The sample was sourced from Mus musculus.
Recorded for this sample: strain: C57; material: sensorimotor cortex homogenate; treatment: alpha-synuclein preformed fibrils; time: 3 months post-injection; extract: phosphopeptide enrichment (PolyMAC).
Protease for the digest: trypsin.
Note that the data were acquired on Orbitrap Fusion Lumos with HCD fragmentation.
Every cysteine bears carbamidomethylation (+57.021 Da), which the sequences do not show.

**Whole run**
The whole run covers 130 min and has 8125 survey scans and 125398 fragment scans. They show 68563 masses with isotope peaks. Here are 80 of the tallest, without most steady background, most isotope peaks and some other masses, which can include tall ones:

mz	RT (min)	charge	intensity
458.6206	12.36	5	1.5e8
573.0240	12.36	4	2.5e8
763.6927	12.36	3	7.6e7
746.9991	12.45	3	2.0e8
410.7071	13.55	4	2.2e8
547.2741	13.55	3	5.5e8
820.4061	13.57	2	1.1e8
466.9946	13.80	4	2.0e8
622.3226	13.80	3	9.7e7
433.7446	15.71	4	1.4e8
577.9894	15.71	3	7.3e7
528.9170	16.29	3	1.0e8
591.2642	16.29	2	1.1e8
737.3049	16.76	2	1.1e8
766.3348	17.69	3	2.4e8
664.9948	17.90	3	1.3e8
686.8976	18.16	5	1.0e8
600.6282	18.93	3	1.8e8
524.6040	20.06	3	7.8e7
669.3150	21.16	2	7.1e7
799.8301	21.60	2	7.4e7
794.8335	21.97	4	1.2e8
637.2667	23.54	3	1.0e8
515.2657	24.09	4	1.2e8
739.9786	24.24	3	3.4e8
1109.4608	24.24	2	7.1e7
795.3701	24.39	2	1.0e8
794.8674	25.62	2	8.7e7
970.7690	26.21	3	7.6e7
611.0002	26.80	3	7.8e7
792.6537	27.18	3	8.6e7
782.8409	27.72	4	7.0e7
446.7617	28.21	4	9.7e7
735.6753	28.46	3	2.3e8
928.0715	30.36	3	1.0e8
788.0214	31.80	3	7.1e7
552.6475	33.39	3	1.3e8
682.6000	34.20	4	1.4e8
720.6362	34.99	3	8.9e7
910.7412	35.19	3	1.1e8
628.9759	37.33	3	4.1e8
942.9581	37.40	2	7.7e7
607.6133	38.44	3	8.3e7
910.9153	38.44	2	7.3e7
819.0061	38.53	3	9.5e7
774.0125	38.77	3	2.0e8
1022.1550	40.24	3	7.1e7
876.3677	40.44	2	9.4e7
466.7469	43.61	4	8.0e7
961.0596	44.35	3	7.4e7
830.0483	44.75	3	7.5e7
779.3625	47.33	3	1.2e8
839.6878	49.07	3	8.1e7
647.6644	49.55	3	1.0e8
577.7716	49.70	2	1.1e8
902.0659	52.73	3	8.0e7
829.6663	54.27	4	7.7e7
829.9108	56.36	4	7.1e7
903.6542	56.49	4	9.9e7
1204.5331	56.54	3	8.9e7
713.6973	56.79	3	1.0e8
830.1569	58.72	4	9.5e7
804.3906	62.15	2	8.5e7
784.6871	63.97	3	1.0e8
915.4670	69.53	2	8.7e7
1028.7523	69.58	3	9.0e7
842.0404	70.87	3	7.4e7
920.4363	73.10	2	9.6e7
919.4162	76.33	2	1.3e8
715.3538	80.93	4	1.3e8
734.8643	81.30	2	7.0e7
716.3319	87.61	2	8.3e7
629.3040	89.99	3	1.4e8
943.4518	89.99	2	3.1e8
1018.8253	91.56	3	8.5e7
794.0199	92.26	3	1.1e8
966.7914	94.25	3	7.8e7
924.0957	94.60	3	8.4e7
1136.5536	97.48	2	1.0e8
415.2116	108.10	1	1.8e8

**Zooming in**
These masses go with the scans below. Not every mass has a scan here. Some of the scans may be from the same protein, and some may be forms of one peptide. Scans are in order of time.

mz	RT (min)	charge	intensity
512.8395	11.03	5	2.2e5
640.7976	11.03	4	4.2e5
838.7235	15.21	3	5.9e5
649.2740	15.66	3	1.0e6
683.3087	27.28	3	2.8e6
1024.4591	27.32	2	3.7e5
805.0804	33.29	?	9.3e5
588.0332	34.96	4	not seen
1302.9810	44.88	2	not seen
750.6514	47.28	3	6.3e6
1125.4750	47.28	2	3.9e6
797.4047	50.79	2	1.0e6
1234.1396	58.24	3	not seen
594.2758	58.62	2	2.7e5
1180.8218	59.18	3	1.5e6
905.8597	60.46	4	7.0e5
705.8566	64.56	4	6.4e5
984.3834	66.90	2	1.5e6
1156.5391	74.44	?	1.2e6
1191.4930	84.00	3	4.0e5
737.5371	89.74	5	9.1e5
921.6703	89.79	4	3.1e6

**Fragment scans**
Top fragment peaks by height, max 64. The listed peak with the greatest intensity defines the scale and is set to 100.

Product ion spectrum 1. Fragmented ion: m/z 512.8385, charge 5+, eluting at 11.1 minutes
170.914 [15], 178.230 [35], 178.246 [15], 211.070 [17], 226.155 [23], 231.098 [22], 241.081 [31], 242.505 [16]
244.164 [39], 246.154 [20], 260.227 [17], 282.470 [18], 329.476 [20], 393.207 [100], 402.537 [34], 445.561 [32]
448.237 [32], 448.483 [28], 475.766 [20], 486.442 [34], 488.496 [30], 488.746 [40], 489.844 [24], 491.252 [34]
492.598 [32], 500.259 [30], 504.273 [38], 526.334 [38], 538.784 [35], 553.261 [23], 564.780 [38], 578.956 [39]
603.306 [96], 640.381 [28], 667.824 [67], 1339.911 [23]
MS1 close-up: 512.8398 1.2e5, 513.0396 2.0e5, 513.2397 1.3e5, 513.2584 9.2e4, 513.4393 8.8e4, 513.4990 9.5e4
Best candidate: RRPPKGEEGS[+79.9663]EEEETENGPKPK 90%
Source protein: RNA polymerase-associated protein CTR9 homolog (Ctr9, Q62018)
Interpreted peaks:
b11-H3PO4 2+ 603.306
b12-H3PO4 2+ 667.824
y2 244.164
b9 2+ 504.273
y5 526.334
y10 2+ 564.780
b10-H3PO4 2+ 538.784
y9-H2O 2+ 491.252
y9 2+ 500.259
y6 640.381
y2-H2O 226.155
b8 2+ 475.766

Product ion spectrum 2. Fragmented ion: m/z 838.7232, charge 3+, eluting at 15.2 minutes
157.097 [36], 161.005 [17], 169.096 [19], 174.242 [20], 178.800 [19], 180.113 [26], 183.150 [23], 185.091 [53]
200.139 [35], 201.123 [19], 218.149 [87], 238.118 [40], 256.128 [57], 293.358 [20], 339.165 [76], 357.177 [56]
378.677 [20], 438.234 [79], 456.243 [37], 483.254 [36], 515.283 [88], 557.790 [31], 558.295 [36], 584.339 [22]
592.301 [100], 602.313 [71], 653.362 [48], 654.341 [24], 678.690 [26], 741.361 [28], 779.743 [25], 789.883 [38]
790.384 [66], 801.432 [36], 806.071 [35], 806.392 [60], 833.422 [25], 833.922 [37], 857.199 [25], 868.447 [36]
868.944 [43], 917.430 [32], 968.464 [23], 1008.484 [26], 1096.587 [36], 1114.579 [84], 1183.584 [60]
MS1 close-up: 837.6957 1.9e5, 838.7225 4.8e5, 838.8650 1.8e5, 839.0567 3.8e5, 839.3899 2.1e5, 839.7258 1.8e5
Best candidate: no confident match

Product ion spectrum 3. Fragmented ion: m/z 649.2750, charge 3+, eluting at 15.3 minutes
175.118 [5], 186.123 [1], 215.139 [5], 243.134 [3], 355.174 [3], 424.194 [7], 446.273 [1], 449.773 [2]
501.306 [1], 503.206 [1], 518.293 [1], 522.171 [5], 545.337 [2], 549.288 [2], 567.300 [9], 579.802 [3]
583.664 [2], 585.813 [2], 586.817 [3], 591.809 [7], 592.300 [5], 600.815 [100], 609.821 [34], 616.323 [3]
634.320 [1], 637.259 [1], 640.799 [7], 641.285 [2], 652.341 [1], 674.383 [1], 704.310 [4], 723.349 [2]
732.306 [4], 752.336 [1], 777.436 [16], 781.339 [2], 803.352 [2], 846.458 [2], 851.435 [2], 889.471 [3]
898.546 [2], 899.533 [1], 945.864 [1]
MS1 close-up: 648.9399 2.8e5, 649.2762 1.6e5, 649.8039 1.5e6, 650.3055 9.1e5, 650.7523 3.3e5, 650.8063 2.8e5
Best candidate: LETS[+79.9663]DGDEEGSAEVNKGK picked at isotope +1 80%; alternatively LET[+79.9663]SDGDEEGSAEVNKGK picked at isotope +1 5%; alternatively other 15%
The peaks do not settle the modification site.
Source protein: Transient receptor potential cation channel subfamily V member 2 (Trpv2, Q9WTR1)
Interpreted peaks (best match):
a2 215.139
y9 889.471
b2 243.134
y5 545.337
y6 674.383
y15-H3PO4 2+ 752.336
y4 446.273
y2-H2O 186.123

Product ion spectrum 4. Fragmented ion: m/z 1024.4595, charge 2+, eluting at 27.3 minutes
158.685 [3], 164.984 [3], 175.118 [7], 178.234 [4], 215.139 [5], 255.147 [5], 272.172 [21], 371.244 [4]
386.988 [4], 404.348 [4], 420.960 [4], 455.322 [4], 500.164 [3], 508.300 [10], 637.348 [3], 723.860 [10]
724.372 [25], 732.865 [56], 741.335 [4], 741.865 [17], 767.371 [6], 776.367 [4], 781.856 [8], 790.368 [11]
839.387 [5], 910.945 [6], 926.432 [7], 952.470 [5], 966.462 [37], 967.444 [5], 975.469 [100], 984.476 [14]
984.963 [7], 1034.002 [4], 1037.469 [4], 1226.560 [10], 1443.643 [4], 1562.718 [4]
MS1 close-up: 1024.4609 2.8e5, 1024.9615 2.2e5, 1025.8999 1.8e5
Best candidate: EIQN[+0.9840]GT[+79.9663]LRESDSEHVPR 90%
Source protein: Kinectin (Ktn1, Q61595)
Interpreted peaks:
prec-H3PO4 2+ 975.469
y13-H3PO4 2+ 732.865
y6 724.372
y2 272.172
b14-H3PO4 2+ 790.368
y4 508.300
b11-H3PO4 1226.560
y13 2+ 781.856
y1 175.118
y8 926.432
y16-H3PO4 2+ 910.945
y2-NH3 255.147
y7 839.387
a2 215.139
y13 1562.718
y9-H2O 1037.469
y3 371.244
y5 637.348

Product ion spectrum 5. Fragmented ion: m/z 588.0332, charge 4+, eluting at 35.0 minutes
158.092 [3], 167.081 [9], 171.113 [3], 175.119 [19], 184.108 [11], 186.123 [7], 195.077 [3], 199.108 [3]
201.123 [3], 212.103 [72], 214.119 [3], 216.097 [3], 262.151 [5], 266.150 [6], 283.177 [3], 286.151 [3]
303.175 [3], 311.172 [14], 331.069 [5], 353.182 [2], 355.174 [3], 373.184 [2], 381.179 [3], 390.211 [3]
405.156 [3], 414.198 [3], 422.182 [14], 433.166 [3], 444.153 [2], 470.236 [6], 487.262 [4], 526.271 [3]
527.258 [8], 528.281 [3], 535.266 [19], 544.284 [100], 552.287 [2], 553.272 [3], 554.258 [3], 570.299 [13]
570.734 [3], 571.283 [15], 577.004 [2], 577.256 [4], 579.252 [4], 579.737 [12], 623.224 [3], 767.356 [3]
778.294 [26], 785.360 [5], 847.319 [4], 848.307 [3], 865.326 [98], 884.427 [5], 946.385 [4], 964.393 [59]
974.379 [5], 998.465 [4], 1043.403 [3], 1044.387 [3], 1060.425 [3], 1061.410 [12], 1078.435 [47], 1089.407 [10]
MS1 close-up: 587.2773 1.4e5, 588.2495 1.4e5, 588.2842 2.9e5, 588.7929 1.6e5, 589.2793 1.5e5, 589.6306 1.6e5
Best candidate: unknown

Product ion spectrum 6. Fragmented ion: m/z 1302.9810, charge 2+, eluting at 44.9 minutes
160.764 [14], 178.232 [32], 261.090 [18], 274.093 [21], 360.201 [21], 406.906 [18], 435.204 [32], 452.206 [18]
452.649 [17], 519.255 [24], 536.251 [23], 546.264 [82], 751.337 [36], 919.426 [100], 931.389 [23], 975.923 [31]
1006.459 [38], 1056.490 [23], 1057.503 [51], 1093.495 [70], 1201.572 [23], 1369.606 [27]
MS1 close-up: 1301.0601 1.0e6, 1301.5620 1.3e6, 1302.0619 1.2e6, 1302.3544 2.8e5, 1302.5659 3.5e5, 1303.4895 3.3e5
Best candidate: ETCS[+79.9663]PVS[+79.9663]EGEEFSSPATNTCGAK 65%; alternatively ET[+79.9663]CS[+79.9663]PVSEGEEFSSPATNTCGAK 15%; alternatively ET[+79.9663]CSPVS[+79.9663]EGEEFSSPATNTCGAK 10%
The peaks do not settle the modification site.
Source protein: Solute carrier family 7 member 14 (Slc7a14, Q8BXR1)
Interpreted peaks (best match):
y9 919.426
y11 1093.495
y10 1006.459
y7 751.337
y4 435.204
y13 1369.606
y5 536.251

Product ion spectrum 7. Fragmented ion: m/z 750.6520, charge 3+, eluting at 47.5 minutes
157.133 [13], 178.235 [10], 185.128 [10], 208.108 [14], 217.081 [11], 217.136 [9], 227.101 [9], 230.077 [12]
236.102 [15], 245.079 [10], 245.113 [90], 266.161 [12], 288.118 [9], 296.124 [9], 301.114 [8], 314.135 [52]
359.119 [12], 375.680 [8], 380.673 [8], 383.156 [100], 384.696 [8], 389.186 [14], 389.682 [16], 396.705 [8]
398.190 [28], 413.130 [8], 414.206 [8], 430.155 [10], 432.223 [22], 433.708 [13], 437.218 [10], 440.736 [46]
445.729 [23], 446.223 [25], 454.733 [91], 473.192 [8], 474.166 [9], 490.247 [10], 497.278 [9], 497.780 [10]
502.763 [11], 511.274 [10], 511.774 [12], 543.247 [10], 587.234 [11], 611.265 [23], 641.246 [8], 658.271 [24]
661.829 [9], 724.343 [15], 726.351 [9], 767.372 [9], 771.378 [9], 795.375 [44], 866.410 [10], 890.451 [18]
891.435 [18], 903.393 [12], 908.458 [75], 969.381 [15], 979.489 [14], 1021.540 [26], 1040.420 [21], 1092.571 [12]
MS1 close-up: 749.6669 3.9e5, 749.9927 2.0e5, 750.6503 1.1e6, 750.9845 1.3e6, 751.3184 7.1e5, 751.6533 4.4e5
Best candidate: HKQNSEALIANDELDCS[+79.9663]PE 99%
Source protein: Solute carrier family 7 member 14 (Slc7a14, Q8BXR1)
Interpreted peaks:
b8 2+ 454.733
y2 245.113
b8 908.458
y3-H3PO4 314.135
b7 795.375
b7 2+ 398.190
b9 1021.540
b8-NH3 2+ 446.223
b8-H2O 2+ 445.729
b8-NH3 891.435
b8-H2O 890.451
b6 724.343
b7-H2O 2+ 389.186
internal-AL-CO 157.133
b2 266.161
b10 1092.571
b9 2+ 13C 511.774
internal-NDE 359.119
internal-ND 230.077
b9-NH3 2+ 502.763
internal-SE 217.081
internal-AL 185.128
b9 2+ 511.274
internal-ANDE 430.155
b4-H2O 490.247
internal-DE 245.079
internal-SEA 288.118
y2-H2O 227.101
y4-H3PO4 474.166
internal-AND 301.114

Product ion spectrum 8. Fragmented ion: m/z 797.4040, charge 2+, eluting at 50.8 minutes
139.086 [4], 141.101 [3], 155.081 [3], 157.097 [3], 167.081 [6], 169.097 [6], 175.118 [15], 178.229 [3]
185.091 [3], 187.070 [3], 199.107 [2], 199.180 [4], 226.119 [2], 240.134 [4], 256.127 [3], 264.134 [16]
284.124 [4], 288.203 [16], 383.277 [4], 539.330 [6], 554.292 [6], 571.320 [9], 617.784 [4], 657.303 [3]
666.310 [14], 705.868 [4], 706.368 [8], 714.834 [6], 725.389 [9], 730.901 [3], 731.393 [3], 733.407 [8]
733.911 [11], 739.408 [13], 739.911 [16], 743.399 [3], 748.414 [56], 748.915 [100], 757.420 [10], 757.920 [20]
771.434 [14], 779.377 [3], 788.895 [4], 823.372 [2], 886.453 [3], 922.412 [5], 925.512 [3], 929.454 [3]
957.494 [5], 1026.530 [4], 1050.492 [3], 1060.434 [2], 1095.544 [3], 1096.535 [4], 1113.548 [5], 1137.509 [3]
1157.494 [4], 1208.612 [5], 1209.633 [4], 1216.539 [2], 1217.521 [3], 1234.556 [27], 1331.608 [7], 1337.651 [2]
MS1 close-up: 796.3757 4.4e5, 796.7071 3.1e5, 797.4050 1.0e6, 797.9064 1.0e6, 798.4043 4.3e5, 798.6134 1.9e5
Best candidate: LLRSS[+79.9663]ADSLPGELR 80%; alternatively LLRS[+79.9663]SADSLPGELR 20%
The peaks do not settle the modification site.
Source protein: a variant or close relative of Nuclear receptor coactivator 5 (Ncoa5, Q91W39)
Interpreted peaks (best match):
prec-H3PO4 2+ 13C 748.915
prec-H3PO4 2+ 748.414
y2 288.203
y1 175.118
y7 771.434
b7-H3PO4 725.389
y5 571.320
b5-H3PO4 539.330
y5-NH3 554.292
y9 957.494
b12-H3PO4 1208.612
y11-H3PO4 1113.548
y10-H3PO4 1026.530
b3 383.277
internal-PGE 284.124
a2 199.180
prec-NH3 2+ 788.895
b9-H3PO4 925.512
y8 886.453
b7 823.372

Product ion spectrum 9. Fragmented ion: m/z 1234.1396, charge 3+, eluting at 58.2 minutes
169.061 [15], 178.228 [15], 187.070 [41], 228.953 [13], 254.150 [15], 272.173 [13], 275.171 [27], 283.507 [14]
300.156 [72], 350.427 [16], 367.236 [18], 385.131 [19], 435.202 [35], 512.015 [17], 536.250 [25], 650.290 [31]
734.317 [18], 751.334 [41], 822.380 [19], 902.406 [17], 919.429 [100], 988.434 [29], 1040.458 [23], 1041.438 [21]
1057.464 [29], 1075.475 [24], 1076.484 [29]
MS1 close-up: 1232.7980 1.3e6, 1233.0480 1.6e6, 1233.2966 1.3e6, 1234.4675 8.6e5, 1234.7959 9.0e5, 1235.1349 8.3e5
Best candidate: EGILADCEKETCS[+79.9663]PVS[+79.9663]EGEEFSS[+79.9663]PATNTCGAK 45%; alternatively EGILADCEKET[+79.9663]CS[+79.9663]PVSEGEEFSS[+79.9663]PATNTCGAK 25%; alternatively EGILADCEKET[+79.9663]CSPVS[+79.9663]EGEEFSS[+79.9663]PATNTCGAK 5%; alternatively other 25%
The peaks do not settle the modification site.
Source protein: Solute carrier family 7 member 14 (Slc7a14, Q8BXR1), if the peptide is right
Interpreted peaks (best match):
y9 919.429
b3 300.156
y7 751.334
b2 187.070
y4 435.202
y6 650.290
y11-H3PO4 13C 1076.484
y3 275.171
y5 536.250
y11-H3PO4 1075.475
y8 822.380
y7-NH3 734.317
y9-NH3 902.406
b2-H2O 169.061

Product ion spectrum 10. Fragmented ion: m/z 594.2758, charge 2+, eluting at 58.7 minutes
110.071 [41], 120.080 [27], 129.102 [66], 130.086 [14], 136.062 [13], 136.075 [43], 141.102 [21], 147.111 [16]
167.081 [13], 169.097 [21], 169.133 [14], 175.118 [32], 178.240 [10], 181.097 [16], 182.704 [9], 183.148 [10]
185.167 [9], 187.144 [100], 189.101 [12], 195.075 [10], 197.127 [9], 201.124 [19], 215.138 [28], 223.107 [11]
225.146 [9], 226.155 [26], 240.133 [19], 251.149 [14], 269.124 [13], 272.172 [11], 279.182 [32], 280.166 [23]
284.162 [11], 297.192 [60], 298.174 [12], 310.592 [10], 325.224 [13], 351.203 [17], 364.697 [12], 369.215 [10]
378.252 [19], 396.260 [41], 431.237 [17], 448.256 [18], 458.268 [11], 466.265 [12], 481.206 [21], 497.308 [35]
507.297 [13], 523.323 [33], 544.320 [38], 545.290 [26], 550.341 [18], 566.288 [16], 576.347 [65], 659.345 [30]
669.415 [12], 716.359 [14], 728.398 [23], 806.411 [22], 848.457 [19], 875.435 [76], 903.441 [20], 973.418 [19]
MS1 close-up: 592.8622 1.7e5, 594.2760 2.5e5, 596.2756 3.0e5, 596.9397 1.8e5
Best candidate: TLS[+79.9663]FDLQQR 99%
Source protein: N-terminal EF-hand calcium-binding protein 2 (Necab2, Q91ZP9)
Interpreted peaks:
a2 187.144
y7-H3PO4 875.435
y4 544.320
y1 175.118
y5 659.345
b2 215.138
imm(F) 120.080
prec-H3PO4 2+ 545.290
y6 806.411
y7 973.418
y3 431.237
b3-H3PO4 284.162
b2-H2O 197.127

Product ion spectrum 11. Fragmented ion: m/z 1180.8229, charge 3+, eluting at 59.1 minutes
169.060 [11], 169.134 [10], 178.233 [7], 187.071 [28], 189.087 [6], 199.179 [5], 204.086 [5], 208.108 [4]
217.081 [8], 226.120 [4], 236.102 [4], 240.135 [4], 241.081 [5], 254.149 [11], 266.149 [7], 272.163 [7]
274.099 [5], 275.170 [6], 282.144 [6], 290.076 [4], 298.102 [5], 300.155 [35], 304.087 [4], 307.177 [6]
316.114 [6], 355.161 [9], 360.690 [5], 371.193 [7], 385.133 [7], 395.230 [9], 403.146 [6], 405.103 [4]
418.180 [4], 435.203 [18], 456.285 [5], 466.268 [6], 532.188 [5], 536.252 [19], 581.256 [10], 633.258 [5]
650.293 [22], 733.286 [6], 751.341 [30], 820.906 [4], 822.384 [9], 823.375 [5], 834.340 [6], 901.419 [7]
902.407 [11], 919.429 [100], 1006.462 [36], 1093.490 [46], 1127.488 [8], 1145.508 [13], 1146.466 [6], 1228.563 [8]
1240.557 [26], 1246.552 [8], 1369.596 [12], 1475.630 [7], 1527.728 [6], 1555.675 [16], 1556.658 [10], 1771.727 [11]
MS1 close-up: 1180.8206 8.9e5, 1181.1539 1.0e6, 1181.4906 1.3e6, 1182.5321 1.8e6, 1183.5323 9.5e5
Best candidate: EGILADCEKETCS[+79.9663]PVSEGEEFSSPATNTCGAK 90%
Source protein: Solute carrier family 7 member 14 (Slc7a14, Q8BXR1)
Interpreted peaks:
y9 919.429
y11 1093.490
y10 1006.462
b3 300.155
y7 751.341
b2 187.071
y12 1240.557
y6 650.293
y5 536.252
y4 435.203
y15 1555.675
b10 1145.508
y13 1369.596
b2-H2O 169.060
y17 1771.727
y9-NH3 902.407
y8 822.384
b4-H2O 395.230
b10-H2O 1127.488
b11 1246.552
internal-SE 217.081
b11-H2O 1228.563
y9-H2O 901.419
b13-H3PO4 1475.630
a3 272.163
internal-SEGE 403.146
y3 275.170
b3-H2O 282.144
b5-H2O 466.268
y16-NH3 2+ 834.340
internal-SE-CO 189.087
internal-EGE 316.114
internal-EGE-H2O 298.102
y6-NH3 633.258
y4-NH3 418.180

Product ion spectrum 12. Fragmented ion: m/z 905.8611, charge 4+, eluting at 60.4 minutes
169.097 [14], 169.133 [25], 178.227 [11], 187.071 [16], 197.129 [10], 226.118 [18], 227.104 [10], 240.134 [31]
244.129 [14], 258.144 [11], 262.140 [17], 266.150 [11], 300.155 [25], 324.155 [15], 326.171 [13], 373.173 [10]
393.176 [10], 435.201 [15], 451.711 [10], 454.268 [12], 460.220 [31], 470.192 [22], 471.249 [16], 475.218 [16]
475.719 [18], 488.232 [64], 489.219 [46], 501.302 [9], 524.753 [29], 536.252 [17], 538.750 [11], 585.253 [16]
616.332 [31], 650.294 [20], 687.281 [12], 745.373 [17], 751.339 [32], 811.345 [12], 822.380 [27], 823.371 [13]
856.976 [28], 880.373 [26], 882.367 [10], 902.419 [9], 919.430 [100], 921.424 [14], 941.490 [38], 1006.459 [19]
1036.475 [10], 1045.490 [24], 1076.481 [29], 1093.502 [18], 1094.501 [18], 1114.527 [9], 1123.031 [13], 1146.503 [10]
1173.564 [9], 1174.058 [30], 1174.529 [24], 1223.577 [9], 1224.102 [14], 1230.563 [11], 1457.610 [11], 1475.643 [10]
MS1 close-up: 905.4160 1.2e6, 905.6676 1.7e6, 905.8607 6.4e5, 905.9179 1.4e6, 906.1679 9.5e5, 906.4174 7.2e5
Best candidate: EGILADCEKETCS[+79.9663]PVS[+79.9663]EGEEFSSPATNTCGAK 50%; alternatively EGILADCEKET[+79.9663]CS[+79.9663]PVSEGEEFSSPATNTCGAK 35%; alternatively EGILADCEKET[+79.9663]CSPVS[+79.9663]EGEEFSSPATNTCGAK 5%
The peaks do not settle the modification site.
Source protein: Solute carrier family 7 member 14 (Slc7a14, Q8BXR1)
Interpreted peaks (best match):
y9 919.430
internal-EKET 488.232
y7 751.339
y9 2+ 460.220
y11-NH3 1076.481
y8 822.380
b3 300.155
y6 650.294
y10 1006.459
y11 13C 1094.501
y11 1093.502
y5 536.252
b2 187.071
y4 435.201
y3-NH3 258.144
y9-NH3 2+ 451.711
y9-NH3 902.419

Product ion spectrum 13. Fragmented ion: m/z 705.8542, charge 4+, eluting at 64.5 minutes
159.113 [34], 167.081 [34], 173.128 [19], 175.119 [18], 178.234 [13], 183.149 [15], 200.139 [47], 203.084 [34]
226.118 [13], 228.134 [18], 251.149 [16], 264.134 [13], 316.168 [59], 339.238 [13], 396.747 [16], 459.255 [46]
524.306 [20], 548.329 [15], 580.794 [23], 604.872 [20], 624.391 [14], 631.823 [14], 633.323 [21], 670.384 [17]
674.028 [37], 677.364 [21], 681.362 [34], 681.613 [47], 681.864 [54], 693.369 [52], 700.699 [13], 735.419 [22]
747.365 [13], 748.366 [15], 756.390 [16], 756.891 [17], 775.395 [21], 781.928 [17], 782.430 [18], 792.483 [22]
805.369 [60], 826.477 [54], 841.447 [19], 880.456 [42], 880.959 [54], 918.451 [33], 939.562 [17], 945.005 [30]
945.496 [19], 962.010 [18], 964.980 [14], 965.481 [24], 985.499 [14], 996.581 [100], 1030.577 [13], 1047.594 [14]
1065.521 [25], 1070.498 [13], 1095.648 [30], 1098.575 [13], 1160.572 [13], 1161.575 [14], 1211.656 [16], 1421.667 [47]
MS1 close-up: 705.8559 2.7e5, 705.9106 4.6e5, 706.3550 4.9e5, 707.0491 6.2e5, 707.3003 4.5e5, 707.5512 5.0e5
Best candidate: S[+79.9663]ISKDSLASNIIHLTPQNQPHPSAGK 45%; alternatively SISKDS[+79.9663]LASNIIHLTPQNQPHPSAGK 10%; alternatively other 45%
The peaks do not settle the modification site.
Source protein: Calmodulin-regulated spectrin-associated protein 1 (Camsap1, A2AHC3), if the peptide is right
Interpreted peaks (best match):
prec-H3PO4 4+ 13C2 681.864
y7 693.369
prec-H3PO4 4+ 13C 681.613
y5 459.255
prec-H3PO4 4+ 681.362
y9-NH3 918.451
y11 2+ 580.794
b15-H3PO4 2+ 13C 782.430
y14 2+ 13C 756.891
b15-H3PO4 2+ 781.928
y14 2+ 756.390
b12-H3PO4 1211.656
b10-H3PO4 985.499
y11 13C 1161.575
y11 1160.572
b11-H3PO4 1098.575
Probable co-eluting peptide: MALVGLGVSHSVLK, 2+, precursor 705.91. Ions: b2 203.084, b3 316.168, y6 670.384, y8 826.477, y9 939.562, y10 996.581, y11 1095.648

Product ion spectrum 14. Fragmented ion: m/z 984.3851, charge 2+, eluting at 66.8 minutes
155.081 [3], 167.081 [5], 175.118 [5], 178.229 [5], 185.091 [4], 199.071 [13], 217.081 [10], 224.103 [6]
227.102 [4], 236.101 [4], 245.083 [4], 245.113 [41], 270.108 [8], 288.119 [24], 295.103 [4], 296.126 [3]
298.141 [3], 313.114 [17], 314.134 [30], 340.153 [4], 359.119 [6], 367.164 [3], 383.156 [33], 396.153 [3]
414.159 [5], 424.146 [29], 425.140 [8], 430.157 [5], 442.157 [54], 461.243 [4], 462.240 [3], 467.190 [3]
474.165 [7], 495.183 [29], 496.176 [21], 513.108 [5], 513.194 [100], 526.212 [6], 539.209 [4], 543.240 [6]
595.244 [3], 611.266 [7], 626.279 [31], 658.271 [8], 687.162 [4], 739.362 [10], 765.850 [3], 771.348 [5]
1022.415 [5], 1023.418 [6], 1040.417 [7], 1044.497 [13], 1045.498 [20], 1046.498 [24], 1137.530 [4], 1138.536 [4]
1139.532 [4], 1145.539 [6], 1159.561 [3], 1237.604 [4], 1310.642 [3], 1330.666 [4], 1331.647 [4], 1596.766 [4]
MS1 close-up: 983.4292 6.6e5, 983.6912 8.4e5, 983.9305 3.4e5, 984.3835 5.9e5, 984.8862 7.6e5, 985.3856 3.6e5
Compared with scan 7, this peptide measures about 282.18 Da lighter. Recurring here: that scan's y2. Moved by the same mass: that scan's b6 to 442.157 (b4 here), b7 to 513.194 (b5 here), b8 to 626.279 (b6 here), b9 to 739.362 (b7 here).
Best candidate: [-17.0265]-QNSEALIANDELDCS[+79.9663]PE 99%
Source protein: Solute carrier family 7 member 14 (Slc7a14, Q8BXR1)
Interpreted peaks:
b5 513.194
b4 442.157
y2 245.113
b6 626.279
y3-H3PO4 314.134
b4-H2O 424.146
b5-H2O 495.183
internal-SEA 288.119
b3 313.114
internal-SE-H2O 199.071
b7 739.362
internal-SE 217.081
internal-SEA-H2O 270.108
y4-H3PO4 474.165
internal-NDE 359.119
a4 414.159
internal-ANDE 430.157
y5 687.162
b3-H2O 295.103
y2-H2O 227.102

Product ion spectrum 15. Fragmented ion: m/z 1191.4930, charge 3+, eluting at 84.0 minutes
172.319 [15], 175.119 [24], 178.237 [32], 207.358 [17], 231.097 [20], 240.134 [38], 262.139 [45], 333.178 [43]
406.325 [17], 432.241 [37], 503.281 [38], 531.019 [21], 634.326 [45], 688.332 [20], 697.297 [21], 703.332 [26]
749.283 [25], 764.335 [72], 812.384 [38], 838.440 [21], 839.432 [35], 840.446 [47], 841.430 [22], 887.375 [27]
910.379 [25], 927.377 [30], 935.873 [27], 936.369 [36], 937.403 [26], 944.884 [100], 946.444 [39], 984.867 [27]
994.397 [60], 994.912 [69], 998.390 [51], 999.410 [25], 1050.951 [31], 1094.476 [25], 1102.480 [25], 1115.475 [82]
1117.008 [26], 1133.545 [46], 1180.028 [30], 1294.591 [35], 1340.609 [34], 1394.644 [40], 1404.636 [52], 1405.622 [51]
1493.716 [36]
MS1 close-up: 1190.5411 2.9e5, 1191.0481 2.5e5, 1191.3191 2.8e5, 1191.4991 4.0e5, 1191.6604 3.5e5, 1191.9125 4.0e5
Best candidate: not identified

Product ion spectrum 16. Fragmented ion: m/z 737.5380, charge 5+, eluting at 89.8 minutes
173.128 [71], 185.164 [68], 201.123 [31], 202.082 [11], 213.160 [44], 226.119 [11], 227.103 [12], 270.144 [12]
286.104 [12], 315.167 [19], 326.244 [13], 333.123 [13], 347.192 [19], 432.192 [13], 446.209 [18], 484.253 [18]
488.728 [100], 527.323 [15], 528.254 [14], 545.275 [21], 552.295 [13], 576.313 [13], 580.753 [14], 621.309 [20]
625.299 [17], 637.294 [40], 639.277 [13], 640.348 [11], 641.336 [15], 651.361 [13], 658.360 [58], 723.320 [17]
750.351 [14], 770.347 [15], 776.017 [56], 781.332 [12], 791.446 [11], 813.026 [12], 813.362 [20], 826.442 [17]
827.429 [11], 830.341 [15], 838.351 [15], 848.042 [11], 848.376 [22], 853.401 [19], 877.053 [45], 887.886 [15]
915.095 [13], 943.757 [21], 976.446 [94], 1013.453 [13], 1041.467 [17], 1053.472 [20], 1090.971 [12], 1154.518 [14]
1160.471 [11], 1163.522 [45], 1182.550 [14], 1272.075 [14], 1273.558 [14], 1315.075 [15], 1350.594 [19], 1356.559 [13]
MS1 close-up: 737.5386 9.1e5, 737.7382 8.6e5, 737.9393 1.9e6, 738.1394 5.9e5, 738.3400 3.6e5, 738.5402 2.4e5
Best candidate: VILSNMVSISSEPFGHLVDDGDIS[+79.9663]DPEEHHAEK 99%
Source protein: EARP and GARP complex-interacting protein 1 (Eipr1, Q8K0G5)
Interpreted peaks:
y8 2+ 488.728
y8 976.446
internal-LS-CO 173.128
a2 185.164
b6 658.360
y21-H3PO4 2+ 1163.522
b2 213.160
y11-H3PO4 2+ 637.294
internal-LS 201.123
y5 621.309
internal-LSN 315.167
y3 347.192
internal-LSNM 446.209
y4 484.253
y19-H3PO4 2+ 1041.467
b8-H2O 826.442
y13-H3PO4 2+ 723.320
b6-NH3 641.336
y15-H3PO4 2+ 838.351
b5 527.323
y16-H3PO4 2+ 887.886
y24-H3PO4 2+ 1315.075
y6 750.351
y10-H3PO4 2+ 580.753
b3 326.244
internal-SNMV 432.192
internal-SNM 333.123
internal-PFGHL 552.295
internal-PFGHLV 651.361
internal-EP 227.103
internal-SN 202.082
b6-H2O 640.348
b8-NH3 827.429

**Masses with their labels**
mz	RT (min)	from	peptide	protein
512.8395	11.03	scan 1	RRPPKGEEGS[+79.9663]EEEETENGPKPK	Ctr9
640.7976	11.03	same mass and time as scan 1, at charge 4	RRPPKGEEGS[+79.9663]EEEETENGPKPK	Ctr9
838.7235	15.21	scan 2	unlabelled	-
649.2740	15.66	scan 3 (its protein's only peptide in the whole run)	LETS[+79.9663]DGDEEGSAEVNKGK picked at isotope +1 (site uncertain)	Trpv2 (rests on one peptide)
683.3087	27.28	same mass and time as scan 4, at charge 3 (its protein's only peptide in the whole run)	EIQN[+0.9840]GT[+79.9663]LRESDSEHVPR	Ktn1 (rests on one peptide)
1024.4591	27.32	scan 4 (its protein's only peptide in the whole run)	EIQN[+0.9840]GT[+79.9663]LRESDSEHVPR	Ktn1 (rests on one peptide)
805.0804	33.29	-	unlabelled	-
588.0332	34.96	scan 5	unlabelled	-
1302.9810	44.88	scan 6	ETCS[+79.9663]PVS[+79.9663]EGEEFSSPATNTCGAK (site uncertain)	Slc7a14
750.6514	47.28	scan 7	HKQNSEALIANDELDCS[+79.9663]PE	Slc7a14
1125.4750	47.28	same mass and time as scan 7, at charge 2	HKQNSEALIANDELDCS[+79.9663]PE	Slc7a14
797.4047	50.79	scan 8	LLRSS[+79.9663]ADSLPGELR (site uncertain)	a variant or close relative of Ncoa5
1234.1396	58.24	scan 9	EGILADCEKETCS[+79.9663]PVS[+79.9663]EGEEFSS[+79.9663]PATNTCGAK (only a guess)	Slc7a14, if the peptide is right
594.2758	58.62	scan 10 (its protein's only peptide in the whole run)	TLS[+79.9663]FDLQQR	Necab2 (rests on one peptide)
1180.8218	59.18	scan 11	EGILADCEKETCS[+79.9663]PVSEGEEFSSPATNTCGAK	Slc7a14
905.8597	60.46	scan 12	EGILADCEKETCS[+79.9663]PVS[+79.9663]EGEEFSSPATNTCGAK (site uncertain)	Slc7a14
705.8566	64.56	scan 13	S[+79.9663]ISKDSLASNIIHLTPQNQPHPSAGK (only a guess)	Camsap1, if the peptide is right
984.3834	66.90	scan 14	[-17.0265]-QNSEALIANDELDCS[+79.9663]PE	Slc7a14
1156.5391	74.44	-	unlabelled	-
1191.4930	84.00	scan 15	unlabelled	-
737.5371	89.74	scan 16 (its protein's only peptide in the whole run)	VILSNMVSISSEPFGHLVDDGDIS[+79.9663]DPEEHHAEK	Eipr1 (rests on one peptide)
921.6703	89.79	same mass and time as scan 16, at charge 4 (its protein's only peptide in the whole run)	VILSNMVSISSEPFGHLVDDGDIS[+79.9663]DPEEHHAEK	Eipr1 (rests on one peptide)

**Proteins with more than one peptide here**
- Scans 6, 7, 11, 12 and 14: 4 peptides of Solute carrier family 7 member 14 (Slc7a14, Q8BXR1). These scans cover residues 453-484 and 753-771 of its 771 residues. Scan 9 may belong here too.